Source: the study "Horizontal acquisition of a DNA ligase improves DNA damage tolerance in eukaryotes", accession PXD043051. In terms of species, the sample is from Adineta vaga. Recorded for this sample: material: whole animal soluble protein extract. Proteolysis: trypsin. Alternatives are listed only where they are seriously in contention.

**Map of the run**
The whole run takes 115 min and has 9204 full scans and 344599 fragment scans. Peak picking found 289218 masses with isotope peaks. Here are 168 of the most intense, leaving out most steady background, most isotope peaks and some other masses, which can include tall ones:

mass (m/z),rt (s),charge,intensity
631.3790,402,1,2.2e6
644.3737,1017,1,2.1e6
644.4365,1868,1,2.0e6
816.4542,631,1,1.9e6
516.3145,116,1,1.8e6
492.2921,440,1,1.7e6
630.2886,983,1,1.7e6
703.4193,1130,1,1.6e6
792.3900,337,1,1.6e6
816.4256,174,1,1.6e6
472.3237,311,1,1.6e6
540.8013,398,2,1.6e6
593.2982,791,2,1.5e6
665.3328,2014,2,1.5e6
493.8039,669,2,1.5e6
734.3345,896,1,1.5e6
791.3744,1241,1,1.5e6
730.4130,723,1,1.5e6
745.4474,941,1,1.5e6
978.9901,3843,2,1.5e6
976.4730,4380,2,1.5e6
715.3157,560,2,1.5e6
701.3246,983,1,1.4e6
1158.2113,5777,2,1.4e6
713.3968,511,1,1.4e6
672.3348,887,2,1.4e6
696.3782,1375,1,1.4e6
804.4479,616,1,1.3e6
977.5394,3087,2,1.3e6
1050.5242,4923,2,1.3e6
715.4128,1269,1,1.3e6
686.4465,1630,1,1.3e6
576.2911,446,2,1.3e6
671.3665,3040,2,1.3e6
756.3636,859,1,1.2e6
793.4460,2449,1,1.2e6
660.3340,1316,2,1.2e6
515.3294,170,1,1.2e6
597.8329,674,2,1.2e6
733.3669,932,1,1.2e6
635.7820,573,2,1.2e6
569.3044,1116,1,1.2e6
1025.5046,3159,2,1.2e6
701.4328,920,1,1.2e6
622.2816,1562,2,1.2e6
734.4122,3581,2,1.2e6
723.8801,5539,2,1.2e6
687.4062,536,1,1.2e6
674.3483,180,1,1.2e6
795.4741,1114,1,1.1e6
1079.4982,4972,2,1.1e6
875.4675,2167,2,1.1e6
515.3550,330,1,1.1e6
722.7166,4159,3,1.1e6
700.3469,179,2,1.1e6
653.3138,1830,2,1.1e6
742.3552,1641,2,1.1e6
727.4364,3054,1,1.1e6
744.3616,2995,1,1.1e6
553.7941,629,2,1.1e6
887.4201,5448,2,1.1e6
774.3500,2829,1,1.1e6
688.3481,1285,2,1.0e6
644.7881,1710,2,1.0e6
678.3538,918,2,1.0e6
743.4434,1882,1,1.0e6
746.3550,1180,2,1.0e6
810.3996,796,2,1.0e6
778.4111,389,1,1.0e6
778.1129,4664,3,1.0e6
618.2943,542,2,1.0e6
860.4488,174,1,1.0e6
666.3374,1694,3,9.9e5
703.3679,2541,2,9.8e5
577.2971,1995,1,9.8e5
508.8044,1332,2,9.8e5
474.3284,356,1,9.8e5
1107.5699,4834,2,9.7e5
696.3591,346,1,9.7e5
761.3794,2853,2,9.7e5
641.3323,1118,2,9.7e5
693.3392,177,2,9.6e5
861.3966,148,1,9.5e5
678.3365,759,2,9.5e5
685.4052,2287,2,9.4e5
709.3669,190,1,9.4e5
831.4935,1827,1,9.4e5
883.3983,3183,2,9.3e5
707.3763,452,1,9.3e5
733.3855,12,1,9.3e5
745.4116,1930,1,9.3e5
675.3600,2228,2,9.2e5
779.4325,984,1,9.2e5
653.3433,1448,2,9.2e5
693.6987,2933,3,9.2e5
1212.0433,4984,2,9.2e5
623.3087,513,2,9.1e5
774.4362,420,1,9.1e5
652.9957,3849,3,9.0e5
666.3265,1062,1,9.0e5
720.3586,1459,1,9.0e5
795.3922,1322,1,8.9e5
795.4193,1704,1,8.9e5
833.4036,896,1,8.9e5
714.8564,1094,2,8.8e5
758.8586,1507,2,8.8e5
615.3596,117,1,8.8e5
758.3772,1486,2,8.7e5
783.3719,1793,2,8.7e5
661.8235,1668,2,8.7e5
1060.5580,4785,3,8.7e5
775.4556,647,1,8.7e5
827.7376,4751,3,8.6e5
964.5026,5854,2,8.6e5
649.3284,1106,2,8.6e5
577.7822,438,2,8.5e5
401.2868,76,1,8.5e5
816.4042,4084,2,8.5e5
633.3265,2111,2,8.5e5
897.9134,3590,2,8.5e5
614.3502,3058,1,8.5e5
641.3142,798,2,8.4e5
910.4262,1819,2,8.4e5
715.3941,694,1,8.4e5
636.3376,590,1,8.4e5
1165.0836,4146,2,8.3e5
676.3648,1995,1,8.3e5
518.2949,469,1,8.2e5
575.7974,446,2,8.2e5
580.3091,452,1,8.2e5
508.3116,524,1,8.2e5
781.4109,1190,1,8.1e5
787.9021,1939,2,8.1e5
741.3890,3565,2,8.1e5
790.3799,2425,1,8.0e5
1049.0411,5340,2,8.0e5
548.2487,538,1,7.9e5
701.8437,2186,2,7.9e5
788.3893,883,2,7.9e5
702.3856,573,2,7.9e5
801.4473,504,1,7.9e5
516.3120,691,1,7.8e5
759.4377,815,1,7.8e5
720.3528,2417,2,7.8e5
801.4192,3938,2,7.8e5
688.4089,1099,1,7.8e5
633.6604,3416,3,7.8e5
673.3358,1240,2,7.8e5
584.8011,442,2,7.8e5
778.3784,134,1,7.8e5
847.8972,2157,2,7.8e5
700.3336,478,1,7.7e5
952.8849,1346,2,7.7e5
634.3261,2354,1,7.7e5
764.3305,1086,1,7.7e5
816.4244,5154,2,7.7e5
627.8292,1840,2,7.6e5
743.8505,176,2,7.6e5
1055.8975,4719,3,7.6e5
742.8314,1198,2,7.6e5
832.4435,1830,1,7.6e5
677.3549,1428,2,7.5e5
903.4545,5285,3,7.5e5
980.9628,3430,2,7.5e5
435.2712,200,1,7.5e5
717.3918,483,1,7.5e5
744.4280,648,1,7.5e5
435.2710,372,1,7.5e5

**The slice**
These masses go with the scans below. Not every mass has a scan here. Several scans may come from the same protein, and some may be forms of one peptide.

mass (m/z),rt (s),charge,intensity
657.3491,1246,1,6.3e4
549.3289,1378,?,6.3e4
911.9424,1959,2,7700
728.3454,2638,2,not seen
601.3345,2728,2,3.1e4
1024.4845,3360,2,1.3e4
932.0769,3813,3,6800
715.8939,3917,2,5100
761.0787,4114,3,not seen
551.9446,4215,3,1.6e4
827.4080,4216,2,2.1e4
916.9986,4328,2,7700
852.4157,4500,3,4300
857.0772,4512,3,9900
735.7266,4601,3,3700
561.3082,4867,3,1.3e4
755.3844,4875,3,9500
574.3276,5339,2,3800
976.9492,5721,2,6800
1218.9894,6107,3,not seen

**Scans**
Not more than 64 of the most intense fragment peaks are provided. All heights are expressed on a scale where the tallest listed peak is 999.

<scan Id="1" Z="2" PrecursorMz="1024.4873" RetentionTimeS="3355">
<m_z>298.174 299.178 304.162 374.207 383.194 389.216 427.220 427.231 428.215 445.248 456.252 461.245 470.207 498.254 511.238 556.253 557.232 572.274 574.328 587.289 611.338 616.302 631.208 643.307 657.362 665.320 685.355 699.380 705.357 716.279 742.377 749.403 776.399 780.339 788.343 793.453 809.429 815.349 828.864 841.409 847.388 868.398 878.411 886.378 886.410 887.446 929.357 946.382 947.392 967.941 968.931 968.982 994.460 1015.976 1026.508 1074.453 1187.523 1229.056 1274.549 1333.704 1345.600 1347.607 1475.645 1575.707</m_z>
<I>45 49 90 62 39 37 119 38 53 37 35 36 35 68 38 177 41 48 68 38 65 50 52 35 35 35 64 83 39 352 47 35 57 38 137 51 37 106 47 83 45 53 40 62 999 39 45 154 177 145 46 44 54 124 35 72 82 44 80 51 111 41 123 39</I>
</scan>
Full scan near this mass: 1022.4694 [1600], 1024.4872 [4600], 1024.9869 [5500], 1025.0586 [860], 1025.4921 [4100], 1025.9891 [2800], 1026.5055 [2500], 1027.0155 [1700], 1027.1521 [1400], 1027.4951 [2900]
Top hit: IYPVSEATLQMVC(+57.02)HDER 0.99
Protein: a variant or close relative of AAA+ ATPase domain-containing protein (JYZ213_LOCUS10008, A0A813YWW6, Adineta steineri)
Peak identities: y_15(2+) 886.41, y_5 716.28, y_4 556.25, y_7 M+1 947.39, y_7 946.38, y_16(2+) 967.94, y_13(2+) 788.34, precursor-NH3(2+) 1015.98, y_6 815.35, y_2 304.16, y_9 1187.52, y_8 1074.45, b_3 374.21, b_7-H2O 742.38, y_14-H2O(2+) 828.86, y_7-NH3 929.36, y_13 1575.71

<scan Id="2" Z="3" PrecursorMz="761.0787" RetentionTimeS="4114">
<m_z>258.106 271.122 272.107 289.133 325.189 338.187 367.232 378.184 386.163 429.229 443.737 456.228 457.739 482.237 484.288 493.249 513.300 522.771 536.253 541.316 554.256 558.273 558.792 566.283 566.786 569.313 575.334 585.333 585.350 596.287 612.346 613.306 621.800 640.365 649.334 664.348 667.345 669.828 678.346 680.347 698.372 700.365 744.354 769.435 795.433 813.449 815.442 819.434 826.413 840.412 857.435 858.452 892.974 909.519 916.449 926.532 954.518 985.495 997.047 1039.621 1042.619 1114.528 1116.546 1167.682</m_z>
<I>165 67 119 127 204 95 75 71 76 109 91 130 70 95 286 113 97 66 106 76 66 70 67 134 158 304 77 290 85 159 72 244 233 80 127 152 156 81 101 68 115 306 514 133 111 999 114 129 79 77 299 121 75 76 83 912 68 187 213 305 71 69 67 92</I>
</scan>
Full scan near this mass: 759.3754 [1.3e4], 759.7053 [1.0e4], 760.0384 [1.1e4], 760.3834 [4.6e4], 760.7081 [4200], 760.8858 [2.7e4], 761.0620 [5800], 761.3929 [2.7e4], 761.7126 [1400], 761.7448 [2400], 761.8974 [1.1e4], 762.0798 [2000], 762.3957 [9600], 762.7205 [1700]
Top hit: C(+57.02)KPINMIGAEQLLLDTHSLK 0.99
Protein: Vacuolar protein sorting-associated protein 53 homolog (XAT740_LOCUS1147, A0A813QCS4, Adineta ricciae)
Peak identities: y_7 813.45, y_8 926.53, b_6 744.35, y_6 700.37, y_9 1039.62, int(PINMI) 569.31, b_7 857.44, y_5 585.33, y_4 484.29, b_5 613.31, b_11(2+) 621.80, y_18(2+) 997.05, int(PIN) 325.19, b_9 985.50, b_5-NH3 596.29, y_14(2+) 769.44, int(PINM) 456.23, b_2 289.13, b_2-NH3 272.11, b_9(2+) 493.25, y_7-H2O 795.43, b_7(2+) 429.23, b_12(2+) 678.35, b_4-NH3 482.24, y_10 1167.68, b_12-NH3(2+) 669.83, b_7-NH3 840.41, y_10-H2O(2+) 575.33, y_8-NH3 909.52, b_8(2+) 457.74, b_10 1114.53, b_2-H2O 271.12

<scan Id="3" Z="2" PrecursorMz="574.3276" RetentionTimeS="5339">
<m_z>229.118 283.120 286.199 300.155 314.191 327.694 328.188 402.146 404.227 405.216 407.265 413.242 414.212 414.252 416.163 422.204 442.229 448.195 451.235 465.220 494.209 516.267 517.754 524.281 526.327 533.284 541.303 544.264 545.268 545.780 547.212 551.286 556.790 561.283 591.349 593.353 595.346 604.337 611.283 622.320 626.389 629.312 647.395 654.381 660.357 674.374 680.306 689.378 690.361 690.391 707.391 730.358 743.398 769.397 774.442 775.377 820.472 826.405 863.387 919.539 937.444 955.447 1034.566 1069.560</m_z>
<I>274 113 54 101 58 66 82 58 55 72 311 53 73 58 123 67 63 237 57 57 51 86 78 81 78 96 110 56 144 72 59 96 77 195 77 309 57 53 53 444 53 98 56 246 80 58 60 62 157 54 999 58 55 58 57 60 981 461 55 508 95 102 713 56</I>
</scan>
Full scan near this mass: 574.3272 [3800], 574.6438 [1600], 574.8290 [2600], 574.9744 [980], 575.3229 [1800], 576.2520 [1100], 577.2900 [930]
Top hit: LDVINWFLK 0.98
Protein: a variant or close relative of Vacuolar protein sorting-associated protein 53 homolog (XAT740_LOCUS1147, A0A813QCS4, Adineta ricciae)
Peak identities: y_5 707.39, y_6 820.47, y_8 1034.57, y_7 919.54, y_3 407.27, b_2 229.12, int(NWF) 448.20, int(INWF) 561.28, y_5-NH3 690.36, b_3 328.19, int(INW) 414.21, int(DVIN) 442.23

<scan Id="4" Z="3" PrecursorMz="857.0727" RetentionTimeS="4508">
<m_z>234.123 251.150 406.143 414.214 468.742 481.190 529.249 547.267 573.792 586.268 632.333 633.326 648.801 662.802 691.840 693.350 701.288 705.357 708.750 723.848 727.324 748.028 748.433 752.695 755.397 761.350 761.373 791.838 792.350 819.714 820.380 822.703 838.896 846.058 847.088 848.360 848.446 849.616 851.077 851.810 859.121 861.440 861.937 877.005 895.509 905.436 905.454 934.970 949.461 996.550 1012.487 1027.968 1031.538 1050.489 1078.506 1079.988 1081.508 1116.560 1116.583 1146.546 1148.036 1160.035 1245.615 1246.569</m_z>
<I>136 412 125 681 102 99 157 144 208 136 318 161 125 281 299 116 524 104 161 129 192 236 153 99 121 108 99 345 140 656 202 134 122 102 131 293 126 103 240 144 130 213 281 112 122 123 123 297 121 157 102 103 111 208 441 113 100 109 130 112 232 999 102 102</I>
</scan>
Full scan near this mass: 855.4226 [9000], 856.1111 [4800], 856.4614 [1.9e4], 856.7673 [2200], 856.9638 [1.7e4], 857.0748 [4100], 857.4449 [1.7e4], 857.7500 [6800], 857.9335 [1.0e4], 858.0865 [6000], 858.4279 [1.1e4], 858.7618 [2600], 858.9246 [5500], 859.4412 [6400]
Top hit: LHYGDDFPDIHEELLET(+27.99)LQEK 0.30
Protein: AAA+ ATPase domain-containing protein (JYZ213_LOCUS10008, A0A813YWW6, Adineta steineri), if the peptide is right
Peak identities: y_19(2+) 1160.04, b_3 414.21, b_6 701.29, y_18(2+) 1078.51, b_2 251.15, y_15(2+) 934.97, b_7 848.36, y_14(2+) M+1 861.94, precursor-H2O(3+) 851.08, y_14(2+) 861.44, b_5 586.27, y_12(2+) 755.40

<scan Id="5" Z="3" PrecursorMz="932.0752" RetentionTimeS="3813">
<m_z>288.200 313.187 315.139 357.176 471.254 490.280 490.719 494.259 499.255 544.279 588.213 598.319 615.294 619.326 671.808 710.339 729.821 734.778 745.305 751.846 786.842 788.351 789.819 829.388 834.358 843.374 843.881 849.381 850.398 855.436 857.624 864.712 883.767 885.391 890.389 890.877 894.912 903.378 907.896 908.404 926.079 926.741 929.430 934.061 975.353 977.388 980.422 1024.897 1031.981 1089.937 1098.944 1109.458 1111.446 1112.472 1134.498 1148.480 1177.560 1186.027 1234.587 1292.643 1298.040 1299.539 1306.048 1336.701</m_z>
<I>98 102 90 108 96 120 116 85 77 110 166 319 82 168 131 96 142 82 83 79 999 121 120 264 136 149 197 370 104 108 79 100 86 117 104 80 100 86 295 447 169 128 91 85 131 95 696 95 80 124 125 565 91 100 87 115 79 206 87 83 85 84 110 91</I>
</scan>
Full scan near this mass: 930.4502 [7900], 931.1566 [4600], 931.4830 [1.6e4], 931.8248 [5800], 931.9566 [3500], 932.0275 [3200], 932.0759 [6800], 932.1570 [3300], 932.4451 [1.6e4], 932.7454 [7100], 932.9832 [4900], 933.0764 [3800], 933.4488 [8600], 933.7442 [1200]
Top hit: unidentified

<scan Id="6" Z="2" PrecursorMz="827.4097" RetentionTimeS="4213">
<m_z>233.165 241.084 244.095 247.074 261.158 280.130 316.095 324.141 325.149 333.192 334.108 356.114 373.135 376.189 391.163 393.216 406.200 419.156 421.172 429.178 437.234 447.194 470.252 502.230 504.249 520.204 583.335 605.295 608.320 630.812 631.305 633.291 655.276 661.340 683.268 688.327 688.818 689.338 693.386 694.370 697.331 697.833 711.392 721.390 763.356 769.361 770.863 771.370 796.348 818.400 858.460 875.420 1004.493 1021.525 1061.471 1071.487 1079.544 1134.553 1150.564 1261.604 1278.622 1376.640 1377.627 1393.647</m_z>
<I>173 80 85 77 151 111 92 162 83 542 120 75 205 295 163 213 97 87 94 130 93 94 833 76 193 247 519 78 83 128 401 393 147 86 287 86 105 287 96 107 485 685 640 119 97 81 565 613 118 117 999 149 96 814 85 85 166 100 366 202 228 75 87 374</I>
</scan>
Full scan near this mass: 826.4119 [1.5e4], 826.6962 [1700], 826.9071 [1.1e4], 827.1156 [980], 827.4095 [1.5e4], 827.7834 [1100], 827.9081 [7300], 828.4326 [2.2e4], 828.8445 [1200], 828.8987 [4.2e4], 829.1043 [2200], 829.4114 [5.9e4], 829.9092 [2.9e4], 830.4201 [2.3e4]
Top hit: IFDQEYFQLHWK 0.99
Protein: Uncharacterized protein (XAT740_LOCUS43530, A0A815XP68, Adineta ricciae)
Peak identities: y_6 858.46, y_3 470.25, y_7 1021.53, y_10(2+) M+1 697.83, y_5 711.39, y_11(2+) M+1 771.37, y_11(2+) 770.86, y_2 333.19, y_4 583.34, y_10(2+) 697.33, y_9-NH3(2+) 631.31, b_5 633.29, y_10 1393.65, y_8 1150.56, b_3 376.19, int(FDQE) 520.20, y_9 1278.62, int(DQE) 373.14, y_9-NH3 1261.60, b_4 504.25, a_2 233.17, int(FDQ) 391.16, b_2 261.16, y_9-H2O(2+) 630.81, b_6 796.35, precursor-H2O(2+) 818.40, y_5-NH3 694.37, y_10-NH3(2+) 688.82, y_7-NH3 1004.49, int(QEY) 421.17, y_10-H2O(2+) 688.33, int(DQ) 244.10, b_8 1071.49, a_5 605.30, y_10-NH3 1376.64

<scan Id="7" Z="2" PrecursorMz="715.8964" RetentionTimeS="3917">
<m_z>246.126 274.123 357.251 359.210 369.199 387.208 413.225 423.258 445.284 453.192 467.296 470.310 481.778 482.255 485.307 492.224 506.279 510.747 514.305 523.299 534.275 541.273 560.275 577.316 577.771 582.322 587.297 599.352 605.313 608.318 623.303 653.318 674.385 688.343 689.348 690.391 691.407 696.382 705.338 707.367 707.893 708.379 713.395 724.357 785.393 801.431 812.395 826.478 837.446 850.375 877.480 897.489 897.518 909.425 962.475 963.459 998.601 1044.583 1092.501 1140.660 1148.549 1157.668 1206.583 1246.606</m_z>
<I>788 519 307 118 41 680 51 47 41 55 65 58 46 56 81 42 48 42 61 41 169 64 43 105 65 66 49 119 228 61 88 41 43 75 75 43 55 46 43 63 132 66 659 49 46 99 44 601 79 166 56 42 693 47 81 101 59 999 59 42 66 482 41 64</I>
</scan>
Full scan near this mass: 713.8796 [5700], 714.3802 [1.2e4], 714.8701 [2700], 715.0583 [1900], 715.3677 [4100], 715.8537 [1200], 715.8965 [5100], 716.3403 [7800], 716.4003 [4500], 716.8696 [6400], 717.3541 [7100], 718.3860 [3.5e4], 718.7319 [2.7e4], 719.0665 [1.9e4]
Top hit: C(+57.02)LIFAINNQPLK 0.99
Protein: Exosome complex component N-terminal domain-containing protein (IZO911_LOCUS11661, A0A814CXE7, Adineta steineri)
Peak identities: y_9 1044.58, a_2 246.13, y_8 897.52, b_3 387.21, y_6 713.40, y_7 826.48, b_2 274.12, y_10 1157.67, y_3 357.25, b_5 605.31, b_4 534.28, y_5 599.35, a_3 359.21, a_5 577.32, y_4 485.31, y_5-NH3 582.32, y_4-H2O 467.30, b_5-H2O 587.30, a_4 506.28, b_3-H2O 369.20, int(LIFA) 445.28

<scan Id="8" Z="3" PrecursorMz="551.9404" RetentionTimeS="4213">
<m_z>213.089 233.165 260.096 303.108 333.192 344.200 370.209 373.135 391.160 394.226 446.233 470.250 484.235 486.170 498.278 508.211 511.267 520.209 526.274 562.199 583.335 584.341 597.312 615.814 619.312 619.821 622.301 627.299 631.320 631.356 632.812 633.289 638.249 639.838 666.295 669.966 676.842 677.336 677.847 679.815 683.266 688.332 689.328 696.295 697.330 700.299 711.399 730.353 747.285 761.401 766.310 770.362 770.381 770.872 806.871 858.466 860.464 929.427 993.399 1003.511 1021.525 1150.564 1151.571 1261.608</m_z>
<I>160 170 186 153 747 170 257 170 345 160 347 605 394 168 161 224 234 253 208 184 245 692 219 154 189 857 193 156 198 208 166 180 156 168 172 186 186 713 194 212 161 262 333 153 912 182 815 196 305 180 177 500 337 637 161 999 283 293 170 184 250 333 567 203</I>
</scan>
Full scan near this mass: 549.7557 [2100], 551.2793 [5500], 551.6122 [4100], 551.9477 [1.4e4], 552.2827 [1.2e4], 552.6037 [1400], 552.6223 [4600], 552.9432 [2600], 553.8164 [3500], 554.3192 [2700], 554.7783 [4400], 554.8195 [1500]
Same neutral mass as scan 6, at another charge and at about the same time. Recurring here: that scan's y_3, y_4, y_5, y_6, y_7, y_8, y_10(2+) and y_11(2+).
Top hit: IFDQEYFQLHWK 0.99
Protein: Uncharacterized protein (XAT740_LOCUS43530, A0A815XP68, Adineta ricciae)
Peak identities: y_6 858.47, y_10(2+) 697.33, y_5 711.40, y_2 333.19, y_11(2+) 770.87, y_3 470.25, int(FDQ) 391.16, y_8 1150.56, y_10-H2O(2+) 688.33, y_7 1021.53, y_4 583.34, y_7(2+) 511.27, int(FQLH) 526.27, y_9-NH3 1261.61, b_5 633.29, a_2 233.17, int(DQE) 373.14

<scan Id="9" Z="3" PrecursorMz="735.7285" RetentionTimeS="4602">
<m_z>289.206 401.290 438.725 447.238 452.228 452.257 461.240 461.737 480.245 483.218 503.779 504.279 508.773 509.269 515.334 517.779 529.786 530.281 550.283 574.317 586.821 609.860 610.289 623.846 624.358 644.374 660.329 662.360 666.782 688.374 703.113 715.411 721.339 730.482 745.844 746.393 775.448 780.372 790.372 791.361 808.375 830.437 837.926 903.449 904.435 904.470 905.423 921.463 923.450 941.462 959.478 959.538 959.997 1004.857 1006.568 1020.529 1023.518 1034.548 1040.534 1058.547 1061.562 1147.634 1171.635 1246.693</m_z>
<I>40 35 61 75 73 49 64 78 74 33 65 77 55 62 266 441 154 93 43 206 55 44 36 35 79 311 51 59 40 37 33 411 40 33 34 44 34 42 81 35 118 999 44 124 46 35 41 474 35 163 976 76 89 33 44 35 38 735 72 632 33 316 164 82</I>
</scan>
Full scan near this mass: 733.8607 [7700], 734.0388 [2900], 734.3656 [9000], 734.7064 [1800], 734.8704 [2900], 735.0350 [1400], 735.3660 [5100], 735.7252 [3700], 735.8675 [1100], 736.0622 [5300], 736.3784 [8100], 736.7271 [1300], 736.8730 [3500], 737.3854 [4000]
Top hit: LMQHPNSILIVEDAENIIR 0.99
Protein: AAA+ ATPase domain-containing protein (JYZ213_LOCUS10008, A0A813YWW6, Adineta steineri)
Peak identities: y_7 830.44, y_8 959.48, b_9 1034.55, y_9 1058.55, b_8 921.46, b_9(2+) 517.78, y_6 715.41, b_10 1147.63, y_5 644.37, y_4 515.33, b_10(2+) 574.32, y_10 1171.64, y_8-H2O 941.46, y_9(2+) 529.79, b_8-H2O 903.45, b_7 808.38, b_11 1246.69, b_7-H2O 790.37, y_8(2+) 480.25, b_8-H2O(2+) 452.23, y_9-H2O 1040.53, b_8(2+) 461.24, b_9-NH3(2+) 509.27, b_9-H2O(2+) 508.77, b_8-NH3 904.44, b_6 721.34, b_12(2+) 688.37, y_3 401.29, b_11(2+) 623.85, b_7-NH3 791.36

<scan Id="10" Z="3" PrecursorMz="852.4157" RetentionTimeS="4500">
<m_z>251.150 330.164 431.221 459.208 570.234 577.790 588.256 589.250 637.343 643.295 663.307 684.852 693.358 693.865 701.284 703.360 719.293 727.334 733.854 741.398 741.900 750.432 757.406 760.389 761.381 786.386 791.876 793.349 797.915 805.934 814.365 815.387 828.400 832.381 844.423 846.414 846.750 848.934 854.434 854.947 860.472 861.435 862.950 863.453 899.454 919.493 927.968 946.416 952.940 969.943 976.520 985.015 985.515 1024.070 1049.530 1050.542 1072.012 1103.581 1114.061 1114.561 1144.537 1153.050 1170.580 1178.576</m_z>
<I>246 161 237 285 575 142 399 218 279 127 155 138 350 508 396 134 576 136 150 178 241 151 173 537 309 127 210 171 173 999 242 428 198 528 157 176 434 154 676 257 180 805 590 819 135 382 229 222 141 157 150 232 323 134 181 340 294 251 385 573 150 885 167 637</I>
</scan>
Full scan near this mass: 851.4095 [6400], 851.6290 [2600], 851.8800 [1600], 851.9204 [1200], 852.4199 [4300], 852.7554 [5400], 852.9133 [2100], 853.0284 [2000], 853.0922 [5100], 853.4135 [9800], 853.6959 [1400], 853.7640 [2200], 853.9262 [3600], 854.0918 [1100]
Top hit: unknown

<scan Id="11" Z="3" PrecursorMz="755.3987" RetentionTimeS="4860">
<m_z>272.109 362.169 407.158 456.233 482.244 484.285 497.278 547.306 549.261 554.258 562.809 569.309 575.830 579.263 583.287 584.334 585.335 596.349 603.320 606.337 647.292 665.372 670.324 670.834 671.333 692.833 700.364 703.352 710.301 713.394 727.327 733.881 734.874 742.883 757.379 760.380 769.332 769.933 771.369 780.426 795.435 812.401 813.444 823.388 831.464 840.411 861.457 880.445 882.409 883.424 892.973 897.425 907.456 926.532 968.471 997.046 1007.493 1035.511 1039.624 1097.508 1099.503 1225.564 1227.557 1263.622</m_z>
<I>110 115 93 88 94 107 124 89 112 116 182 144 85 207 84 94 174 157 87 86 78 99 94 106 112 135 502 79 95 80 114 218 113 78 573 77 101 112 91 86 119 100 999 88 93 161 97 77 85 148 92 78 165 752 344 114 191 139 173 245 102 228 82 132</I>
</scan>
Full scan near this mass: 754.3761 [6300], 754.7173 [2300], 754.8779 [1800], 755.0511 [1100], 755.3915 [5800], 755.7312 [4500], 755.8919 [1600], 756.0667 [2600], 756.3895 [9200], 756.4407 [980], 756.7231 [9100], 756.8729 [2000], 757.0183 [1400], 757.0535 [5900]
Relative to scan 2, this peptide measures about 17.04 Da lighter. The peaks in common include that scan's y_4, y_5, y_6, y_7, y_8, y_9 and y_18(2+). Moved by the same mass: scan 2's b_6 to 727.33, b_7 to 840.41, b_9 to 968.47, b_10 to 1097.51.
Top hit: C(+39.99)KPINMIGAEQLLLDTHSLK 0.75
Protein: Vacuolar protein sorting-associated protein 53 homolog (XAT740_LOCUS1147, A0A813QCS4, Adineta ricciae), if the peptide is right
Peak identities: y_7 813.44, y_8 926.53, y_6 700.36, b_9 968.47, b_10 1097.51, b_11 1225.56, b_5-NH3 579.26, y_5 585.34, y_9 1039.62, b_7 840.41, int(PINMI) 569.31, y_7-H2O 795.44, y_18(2+) 997.05, b_6 727.33, b_10(2+) 549.26, b_2 272.11, y_4 484.29, b_6-NH3 710.30, b_4 482.24, y_10(2+) 584.33, b_7-NH3 823.39, y_10-NH3(2+) 575.83, b_8 897.43

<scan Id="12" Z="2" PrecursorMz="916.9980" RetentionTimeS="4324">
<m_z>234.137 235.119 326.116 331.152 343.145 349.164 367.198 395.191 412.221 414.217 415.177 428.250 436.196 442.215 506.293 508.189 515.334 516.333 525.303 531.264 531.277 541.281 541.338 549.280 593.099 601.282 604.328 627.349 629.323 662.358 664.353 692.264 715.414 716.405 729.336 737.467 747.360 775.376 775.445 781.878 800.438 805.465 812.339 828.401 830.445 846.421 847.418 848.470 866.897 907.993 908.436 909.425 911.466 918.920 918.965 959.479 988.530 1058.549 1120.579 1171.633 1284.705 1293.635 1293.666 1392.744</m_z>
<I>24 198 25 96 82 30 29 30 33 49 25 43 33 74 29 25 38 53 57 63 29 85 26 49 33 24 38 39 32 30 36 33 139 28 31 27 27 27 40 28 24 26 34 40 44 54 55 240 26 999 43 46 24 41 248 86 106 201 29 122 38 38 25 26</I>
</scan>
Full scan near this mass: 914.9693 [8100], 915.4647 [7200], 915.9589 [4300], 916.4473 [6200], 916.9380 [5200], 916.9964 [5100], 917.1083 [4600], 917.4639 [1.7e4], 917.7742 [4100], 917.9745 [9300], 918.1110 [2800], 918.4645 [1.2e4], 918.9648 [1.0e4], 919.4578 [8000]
Relative to scan 9, this peptide measures about 372.18 Da lighter. The peaks in common include scan 9's y_4, y_6, y_7, y_8, y_9 and y_10. Moved by the same mass: scan 9's b_6 to 349.16 (b_3 here), b_7 to 436.20 (b_4 here), b_8 to 549.28 (b_5 here), b_9 to 662.36 (b_6 here), b_10 to 775.45 (b_7 here).
Top hit: HPNSILIVEDAENIIR 0.99
Protein: AAA+ ATPase domain-containing protein (JYZ213_LOCUS10008, A0A813YWW6, Adineta steineri)
Peak identities: precursor-H2O(2+) 907.99, y_15(2+) 848.47, y_9 1058.55, b_2 235.12, y_6 715.41, y_10 1171.63, b_3-H2O 331.15, y_8 959.48, b_5-H2O 531.26, int(PNSIL) 525.30, b_5 549.28, y_7 830.45, int(NSIL) 428.25, b_7 775.45, y_5-NH3 627.35, y_11 1284.71, y_4 515.33, int(PNSI) 412.22, b_4 436.20, b_3 349.16, b_6 662.36

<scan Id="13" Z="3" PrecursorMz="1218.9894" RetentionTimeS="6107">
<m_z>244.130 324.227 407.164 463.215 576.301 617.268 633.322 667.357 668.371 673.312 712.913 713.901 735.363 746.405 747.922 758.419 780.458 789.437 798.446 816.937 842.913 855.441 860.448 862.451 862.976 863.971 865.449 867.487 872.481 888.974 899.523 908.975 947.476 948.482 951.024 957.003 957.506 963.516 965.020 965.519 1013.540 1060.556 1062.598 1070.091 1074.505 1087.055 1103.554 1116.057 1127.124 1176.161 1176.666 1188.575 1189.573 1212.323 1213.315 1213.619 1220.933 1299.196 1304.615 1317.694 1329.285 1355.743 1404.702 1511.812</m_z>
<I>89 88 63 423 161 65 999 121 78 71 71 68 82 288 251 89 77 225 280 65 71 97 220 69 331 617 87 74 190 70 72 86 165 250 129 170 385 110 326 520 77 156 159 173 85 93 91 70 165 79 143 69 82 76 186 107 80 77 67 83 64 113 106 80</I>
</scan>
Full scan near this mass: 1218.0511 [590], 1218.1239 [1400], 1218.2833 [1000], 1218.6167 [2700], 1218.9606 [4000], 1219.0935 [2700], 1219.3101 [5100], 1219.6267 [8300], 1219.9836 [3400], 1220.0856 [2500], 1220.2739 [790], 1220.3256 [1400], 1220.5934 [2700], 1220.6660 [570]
Top hit: ELLVYAIHTQQLVSFWPILVDELSNIGLDSNK 0.90
Protein: Uncharacterized protein (XAT740_LOCUS43530, A0A815XP68, Adineta ricciae)
Peak identities: y_6 633.32, y_16(2+) 863.97, b_16(2+) M+1 965.52, y_4 463.22, y_17(2+) M+1 957.51, b_15-H2O(2+) 862.98, b_16(2+) 965.02, y_7 746.41, b_14(2+) 798.45, y_17-NH3(2+) 948.48, b_14-H2O(2+) 789.44, y_8 860.45, precursor-NH3(3+) 1213.32, b_18(2+) 1070.09, y_17(2+) 957.00, y_9 947.48, y_5 576.30, y_10 1060.56, b_20(2+) M+1 1176.67, y_16-NH3(2+) 855.44, y_2-NH3 244.13, int(PIL) 324.23, b_26(2+) 1511.81, b_20(2+) 1176.16, b_17(2+) 1013.54, y_23-H2O(2+) 1299.20, y_12 1304.62

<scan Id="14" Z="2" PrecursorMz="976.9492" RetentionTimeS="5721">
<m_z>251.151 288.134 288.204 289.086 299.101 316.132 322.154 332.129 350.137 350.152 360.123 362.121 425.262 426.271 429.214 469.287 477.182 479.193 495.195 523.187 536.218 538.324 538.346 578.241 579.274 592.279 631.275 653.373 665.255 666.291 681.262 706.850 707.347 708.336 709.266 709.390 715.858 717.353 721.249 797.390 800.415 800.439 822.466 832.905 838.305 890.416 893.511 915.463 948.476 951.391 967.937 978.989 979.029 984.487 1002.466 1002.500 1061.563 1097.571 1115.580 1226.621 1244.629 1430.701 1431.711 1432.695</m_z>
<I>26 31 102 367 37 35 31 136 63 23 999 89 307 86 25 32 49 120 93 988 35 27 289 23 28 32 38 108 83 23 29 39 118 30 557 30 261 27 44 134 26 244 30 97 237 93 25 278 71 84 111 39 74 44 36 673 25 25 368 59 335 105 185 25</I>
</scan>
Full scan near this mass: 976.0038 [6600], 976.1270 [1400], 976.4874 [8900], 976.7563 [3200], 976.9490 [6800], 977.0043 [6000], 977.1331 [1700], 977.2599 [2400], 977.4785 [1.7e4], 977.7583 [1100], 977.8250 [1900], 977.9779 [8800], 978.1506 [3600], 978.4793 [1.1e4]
Top hit: (+42.01)-MDAYWELSDFDIHIR 0.99
Protein: Uncharacterized protein (XAT740_LOCUS43530, A0A815XP68, Adineta ricciae)
Peak identities: b_3 360.12, b_4 523.19, y_8 1002.50, b_5 709.27, y_9 1115.58, b_2 289.09, y_10 1244.63, y_3 425.26, y_4 538.35, y_7 915.46, y_11(2+) 715.86, y_6 800.44, b_6 838.31, a_3 332.13, y_12(2+) 797.39, int(YWE) 479.19, y_11-NH3(2+) 707.35, precursor-H2O(2+) 967.94, y_5 653.37, y_11 1430.70, y_2 288.20, y_13(2+) 832.91, y_14(2+) 890.42, a_4 495.20, b_7 951.39, int(DAY) 350.14, y_10-H2O 1226.62, y_8-H2O 984.49, y_11-H2O(2+) 706.85, int(DAYW) 536.22, int(WE) 316.13, int(YWEL) 592.28, int(WE-CO) 288.13, int(YW-CO) 322.15, int(IH) 251.15, y_9-H2O 1097.57, int(WEL) 429.21, int(YW) 350.15

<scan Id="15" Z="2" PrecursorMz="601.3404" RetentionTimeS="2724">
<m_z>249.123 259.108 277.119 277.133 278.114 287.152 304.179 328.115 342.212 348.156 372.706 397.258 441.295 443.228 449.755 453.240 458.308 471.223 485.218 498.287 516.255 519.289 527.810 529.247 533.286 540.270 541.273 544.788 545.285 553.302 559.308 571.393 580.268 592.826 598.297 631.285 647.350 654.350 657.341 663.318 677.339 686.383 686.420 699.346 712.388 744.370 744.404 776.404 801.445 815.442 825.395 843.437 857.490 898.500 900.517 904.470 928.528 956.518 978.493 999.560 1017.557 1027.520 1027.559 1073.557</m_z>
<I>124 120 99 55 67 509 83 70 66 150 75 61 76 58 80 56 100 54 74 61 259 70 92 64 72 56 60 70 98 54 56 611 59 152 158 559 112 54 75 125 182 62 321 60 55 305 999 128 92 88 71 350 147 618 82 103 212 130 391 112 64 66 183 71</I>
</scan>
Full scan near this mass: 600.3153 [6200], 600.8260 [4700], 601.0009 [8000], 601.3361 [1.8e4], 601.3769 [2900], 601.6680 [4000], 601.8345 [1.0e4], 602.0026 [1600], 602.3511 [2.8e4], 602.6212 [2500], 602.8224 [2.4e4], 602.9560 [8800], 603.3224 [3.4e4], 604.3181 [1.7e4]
Top hit: FRPDDIVLAR 0.99
Protein: Exosome complex component N-terminal domain-containing protein (IZO911_LOCUS11661, A0A814CXE7, Adineta steineri)
Peak identities: y_8 898.50, y_5 571.39, b_5 631.29, b_2-NH3 287.15, b_7 843.44, y_6 686.42, b_6 744.37, b_4 516.26, a_8 928.53, b_9 1027.56, precursor-NH3(2+) 592.83, b_8 956.52, a_9 999.56, y_4 458.31, y_9(2+) 527.81, y_7 801.45, a_7 815.44, b_2 304.18, y_8(2+) 449.76, int(PDD) 328.12, y_9-NH3(2+) 519.29, y_3-NH3 342.21, int(PDDIV) 540.27

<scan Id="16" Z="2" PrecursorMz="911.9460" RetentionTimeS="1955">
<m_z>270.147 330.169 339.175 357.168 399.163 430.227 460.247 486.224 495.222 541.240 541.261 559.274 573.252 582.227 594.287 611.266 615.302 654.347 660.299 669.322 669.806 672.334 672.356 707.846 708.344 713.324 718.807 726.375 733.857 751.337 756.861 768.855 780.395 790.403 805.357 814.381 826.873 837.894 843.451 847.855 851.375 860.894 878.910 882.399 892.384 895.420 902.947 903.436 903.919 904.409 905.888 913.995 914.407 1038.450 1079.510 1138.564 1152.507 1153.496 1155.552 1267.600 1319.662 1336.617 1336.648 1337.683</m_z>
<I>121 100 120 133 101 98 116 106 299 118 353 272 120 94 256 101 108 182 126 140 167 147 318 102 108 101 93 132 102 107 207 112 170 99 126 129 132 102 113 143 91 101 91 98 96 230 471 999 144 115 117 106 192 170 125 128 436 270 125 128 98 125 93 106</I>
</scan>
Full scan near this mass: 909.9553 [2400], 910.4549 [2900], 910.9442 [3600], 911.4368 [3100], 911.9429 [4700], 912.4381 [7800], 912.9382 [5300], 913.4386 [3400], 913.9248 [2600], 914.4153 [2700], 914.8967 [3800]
Top hit: ENIESINKDSVVC(+57.02)STK 0.99
Protein: Exosome complex component N-terminal domain-containing protein (IZO911_LOCUS11661, A0A814CXE7, Adineta steineri)
Peak identities: precursor-NH3(2+) 903.44, precursor-H2O(2+) 902.95, y_4 495.22, y_5 594.29, y_8 895.42, y_7 780.40, b_6-NH3 669.32, b_5 573.25, b_11(2+) 615.30, b_4 486.22, y_12 1337.68, y_13(2+) 733.86, y_14(2+) 790.40, int(KDSV) 430.23, y_12-H2O 1319.66

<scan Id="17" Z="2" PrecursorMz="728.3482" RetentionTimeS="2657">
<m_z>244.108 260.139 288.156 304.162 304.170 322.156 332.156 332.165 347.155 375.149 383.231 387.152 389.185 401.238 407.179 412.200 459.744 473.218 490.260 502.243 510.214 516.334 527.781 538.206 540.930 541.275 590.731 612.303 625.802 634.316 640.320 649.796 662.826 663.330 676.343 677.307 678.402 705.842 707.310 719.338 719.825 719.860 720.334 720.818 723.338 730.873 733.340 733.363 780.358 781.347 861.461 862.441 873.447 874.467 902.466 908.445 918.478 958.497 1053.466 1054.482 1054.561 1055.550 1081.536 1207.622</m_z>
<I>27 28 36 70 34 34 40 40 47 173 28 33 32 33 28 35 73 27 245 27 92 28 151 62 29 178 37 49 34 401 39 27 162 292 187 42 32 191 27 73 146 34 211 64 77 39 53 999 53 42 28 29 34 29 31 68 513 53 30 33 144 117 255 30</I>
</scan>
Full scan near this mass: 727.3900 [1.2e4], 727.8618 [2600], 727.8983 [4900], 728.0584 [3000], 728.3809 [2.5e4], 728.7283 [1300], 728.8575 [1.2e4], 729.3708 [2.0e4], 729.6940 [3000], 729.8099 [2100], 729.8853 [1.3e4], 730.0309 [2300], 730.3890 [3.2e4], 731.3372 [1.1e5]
Top hit: not identified

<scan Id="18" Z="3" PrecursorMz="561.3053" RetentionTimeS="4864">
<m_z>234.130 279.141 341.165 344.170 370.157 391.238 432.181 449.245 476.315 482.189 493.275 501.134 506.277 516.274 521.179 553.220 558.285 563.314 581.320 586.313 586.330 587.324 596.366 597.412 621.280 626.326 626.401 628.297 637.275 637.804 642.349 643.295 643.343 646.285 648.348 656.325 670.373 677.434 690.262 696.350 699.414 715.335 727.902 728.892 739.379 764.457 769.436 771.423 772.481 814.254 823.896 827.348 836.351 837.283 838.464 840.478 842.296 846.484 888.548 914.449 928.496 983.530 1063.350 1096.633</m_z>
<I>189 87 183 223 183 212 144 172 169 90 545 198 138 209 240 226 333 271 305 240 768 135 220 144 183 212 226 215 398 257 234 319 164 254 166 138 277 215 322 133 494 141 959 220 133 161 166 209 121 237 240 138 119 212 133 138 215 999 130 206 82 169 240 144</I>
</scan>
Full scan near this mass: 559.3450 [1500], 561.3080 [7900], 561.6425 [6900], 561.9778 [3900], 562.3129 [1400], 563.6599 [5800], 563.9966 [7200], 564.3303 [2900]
Top hit: unknown

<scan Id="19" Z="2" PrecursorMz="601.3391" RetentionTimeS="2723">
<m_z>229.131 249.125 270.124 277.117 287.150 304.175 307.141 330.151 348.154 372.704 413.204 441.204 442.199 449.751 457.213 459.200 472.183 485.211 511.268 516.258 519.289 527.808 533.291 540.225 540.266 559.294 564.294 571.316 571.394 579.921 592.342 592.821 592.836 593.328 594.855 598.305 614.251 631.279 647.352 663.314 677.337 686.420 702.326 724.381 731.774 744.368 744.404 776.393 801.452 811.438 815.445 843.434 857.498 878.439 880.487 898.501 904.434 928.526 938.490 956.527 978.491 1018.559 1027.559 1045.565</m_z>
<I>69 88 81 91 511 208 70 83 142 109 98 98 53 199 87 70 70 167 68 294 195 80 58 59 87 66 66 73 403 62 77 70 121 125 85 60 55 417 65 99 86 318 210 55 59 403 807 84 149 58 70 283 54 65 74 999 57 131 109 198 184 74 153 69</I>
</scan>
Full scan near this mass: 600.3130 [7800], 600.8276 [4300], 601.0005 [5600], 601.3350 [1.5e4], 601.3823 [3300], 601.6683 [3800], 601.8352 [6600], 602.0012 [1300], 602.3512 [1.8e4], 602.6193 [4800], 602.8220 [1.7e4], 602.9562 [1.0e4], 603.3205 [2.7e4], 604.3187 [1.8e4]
The same precursor as scan 15 and at about the same time. The peaks in common include that scan's b_8, b_9, y_5, y_6, y_7, y_8, y_8(2+) and y_9(2+).
Top hit: FRPDDIVLAR 0.99
Protein: Exosome complex component N-terminal domain-containing protein (IZO911_LOCUS11661, A0A814CXE7, Adineta steineri)
Peak identities: y_8 898.50, b_2-NH3 287.15, b_5 631.28, y_5 571.39, b_6 744.37, y_6 686.42, b_4 516.26, b_7 843.43, b_2 304.18, y_8(2+) 449.75, b_8 956.53, y_9-NH3(2+) 519.29, b_9 1027.56, y_7 801.45, a_8 928.53, int(PDDIV) 540.27, y_9(2+) 527.81, precursor-H2O(2+) 592.34, y_8-H2O 880.49, b_5-H2O(2+) 307.14, a_7 815.45, precursor-NH3(2+) 592.82, y_2-NH3 229.13, b_5-NH3 614.25

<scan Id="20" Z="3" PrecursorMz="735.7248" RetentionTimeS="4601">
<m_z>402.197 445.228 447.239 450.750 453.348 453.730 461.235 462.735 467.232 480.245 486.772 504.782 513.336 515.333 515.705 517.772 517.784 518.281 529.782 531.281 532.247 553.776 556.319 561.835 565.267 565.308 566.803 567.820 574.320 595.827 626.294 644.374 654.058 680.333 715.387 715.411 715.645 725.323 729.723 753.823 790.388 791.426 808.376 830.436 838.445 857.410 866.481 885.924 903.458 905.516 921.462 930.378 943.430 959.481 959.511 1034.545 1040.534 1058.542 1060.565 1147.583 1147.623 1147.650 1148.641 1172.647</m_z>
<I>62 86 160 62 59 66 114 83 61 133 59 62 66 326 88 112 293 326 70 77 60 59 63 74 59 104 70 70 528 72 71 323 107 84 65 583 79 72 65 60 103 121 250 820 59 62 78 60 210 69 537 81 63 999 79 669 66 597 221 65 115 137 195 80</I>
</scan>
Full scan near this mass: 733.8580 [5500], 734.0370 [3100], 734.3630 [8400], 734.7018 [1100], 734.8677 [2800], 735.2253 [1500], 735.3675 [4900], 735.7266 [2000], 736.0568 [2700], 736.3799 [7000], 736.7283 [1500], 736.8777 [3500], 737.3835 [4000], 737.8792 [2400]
Same precursor as scan 9 and at about the same time. Recurring here: that scan's y_4, y_5, y_6, y_7, y_8, y_8(2+), y_9 and y_9(2+).
Top hit: LMQHPNSILIVEDAENIIR 0.99
Protein: AAA+ ATPase domain-containing protein (JYZ213_LOCUS10008, A0A813YWW6, Adineta steineri)
Peak identities: y_8 959.48, y_7 830.44, b_9 1034.55, y_9 1058.54, y_6 715.41, b_8 921.46, b_10(2+) 574.32, y_4 515.33, y_5 644.37, b_7 808.38, b_8-H2O 903.46, y_8(2+) 480.25, y_14-NH3(2+) 791.43, b_10 1147.62, b_8(2+) 461.24, b_9(2+) 517.77, b_10-H2O(2+) 565.31, y_9(2+) 529.78, y_9-H2O 1040.53, precursor-H2O(3+) 729.72

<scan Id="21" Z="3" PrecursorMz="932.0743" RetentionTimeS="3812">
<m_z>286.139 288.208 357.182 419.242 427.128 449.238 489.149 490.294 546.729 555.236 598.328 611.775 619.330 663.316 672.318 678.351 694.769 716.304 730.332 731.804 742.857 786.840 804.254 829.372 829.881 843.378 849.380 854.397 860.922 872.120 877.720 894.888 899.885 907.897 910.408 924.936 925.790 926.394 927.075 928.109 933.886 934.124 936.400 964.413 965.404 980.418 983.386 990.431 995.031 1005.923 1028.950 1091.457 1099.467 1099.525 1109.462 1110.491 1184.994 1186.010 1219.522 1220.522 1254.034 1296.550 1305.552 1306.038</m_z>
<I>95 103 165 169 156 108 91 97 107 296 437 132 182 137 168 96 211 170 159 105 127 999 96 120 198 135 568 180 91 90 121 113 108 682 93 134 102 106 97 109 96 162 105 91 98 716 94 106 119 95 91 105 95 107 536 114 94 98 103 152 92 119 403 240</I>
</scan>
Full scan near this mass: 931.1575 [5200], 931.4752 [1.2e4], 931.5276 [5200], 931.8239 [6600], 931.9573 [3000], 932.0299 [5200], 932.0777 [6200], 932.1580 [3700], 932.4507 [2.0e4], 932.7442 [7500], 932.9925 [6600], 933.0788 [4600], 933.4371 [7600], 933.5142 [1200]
Top hit: no confident match

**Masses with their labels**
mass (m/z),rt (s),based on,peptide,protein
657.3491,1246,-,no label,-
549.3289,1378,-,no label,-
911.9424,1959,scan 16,ENIESINKDSVVC(+57.02)STK,Exosome complex component N-terminal domain-containing protein (A0A814CXE7)
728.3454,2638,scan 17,no label,-
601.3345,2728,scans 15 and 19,FRPDDIVLAR,Exosome complex component N-terminal domain-containing protein (A0A814CXE7)
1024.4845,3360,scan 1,IYPVSEATLQMVC(+57.02)HDER,a variant or close relative of AAA+ ATPase domain-containing protein (A0A813YWW6)
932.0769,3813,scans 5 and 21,no label,-
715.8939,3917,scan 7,C(+57.02)LIFAINNQPLK,Exosome complex component N-terminal domain-containing protein (A0A814CXE7)
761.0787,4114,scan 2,C(+57.02)KPINMIGAEQLLLDTHSLK,Vacuolar protein sorting-associated protein 53 homolog (A0A813QCS4)
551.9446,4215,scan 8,IFDQEYFQLHWK,Uncharacterized protein (A0A815XP68)
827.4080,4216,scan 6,IFDQEYFQLHWK,Uncharacterized protein (A0A815XP68)
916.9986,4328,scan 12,HPNSILIVEDAENIIR,AAA+ ATPase domain-containing protein (A0A813YWW6)
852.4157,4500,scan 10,no label,-
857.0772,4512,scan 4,LHYGDDFPDIHEELLET(+27.99)LQEK (only a guess),"AAA+ ATPase domain-containing protein (A0A813YWW6), if the peptide is right"
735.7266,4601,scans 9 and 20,LMQHPNSILIVEDAENIIR,AAA+ ATPase domain-containing protein (A0A813YWW6)
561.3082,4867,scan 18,no label,-
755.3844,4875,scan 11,C(+39.99)KPINMIGAEQLLLDTHSLK (uncertain),"Vacuolar protein sorting-associated protein 53 homolog (A0A813QCS4), if the peptide is right"
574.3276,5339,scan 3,LDVINWFLK,a variant or close relative of Vacuolar protein sorting-associated protein 53 homolog (A0A813QCS4)
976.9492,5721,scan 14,(+42.01)-MDAYWELSDFDIHIR,Uncharacterized protein (A0A815XP68)
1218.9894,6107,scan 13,ELLVYAIHTQQLVSFWPILVDELSNIGLDSNK,Uncharacterized protein (A0A815XP68)

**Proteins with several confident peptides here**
- Scans 1, 9, 12 and 20: 3 peptides of AAA+ ATPase domain-containing protein (JYZ213_LOCUS10008, A0A813YWW6, Adineta steineri) or of its close relatives. Scan 4 may belong here too.
- Scans 2 and 3: 2 peptides of Vacuolar protein sorting-associated protein 53 homolog (XAT740_LOCUS1147, A0A813QCS4, Adineta ricciae) or of its close relatives. Scan 11 may belong here too.
- Scans 6, 8, 13 and 14: 3 peptides of Uncharacterized protein (XAT740_LOCUS43530, A0A815XP68, Adineta ricciae). These scans cover residues 1-15, 212-223 and 259-290 of its 786 residues.
- Scans 7, 15, 16 and 19: 3 peptides of Exosome complex component N-terminal domain-containing protein (IZO911_LOCUS11661, A0A814CXE7, Adineta steineri). These scans cover residues 246-257 and 267-292 of its 360 residues.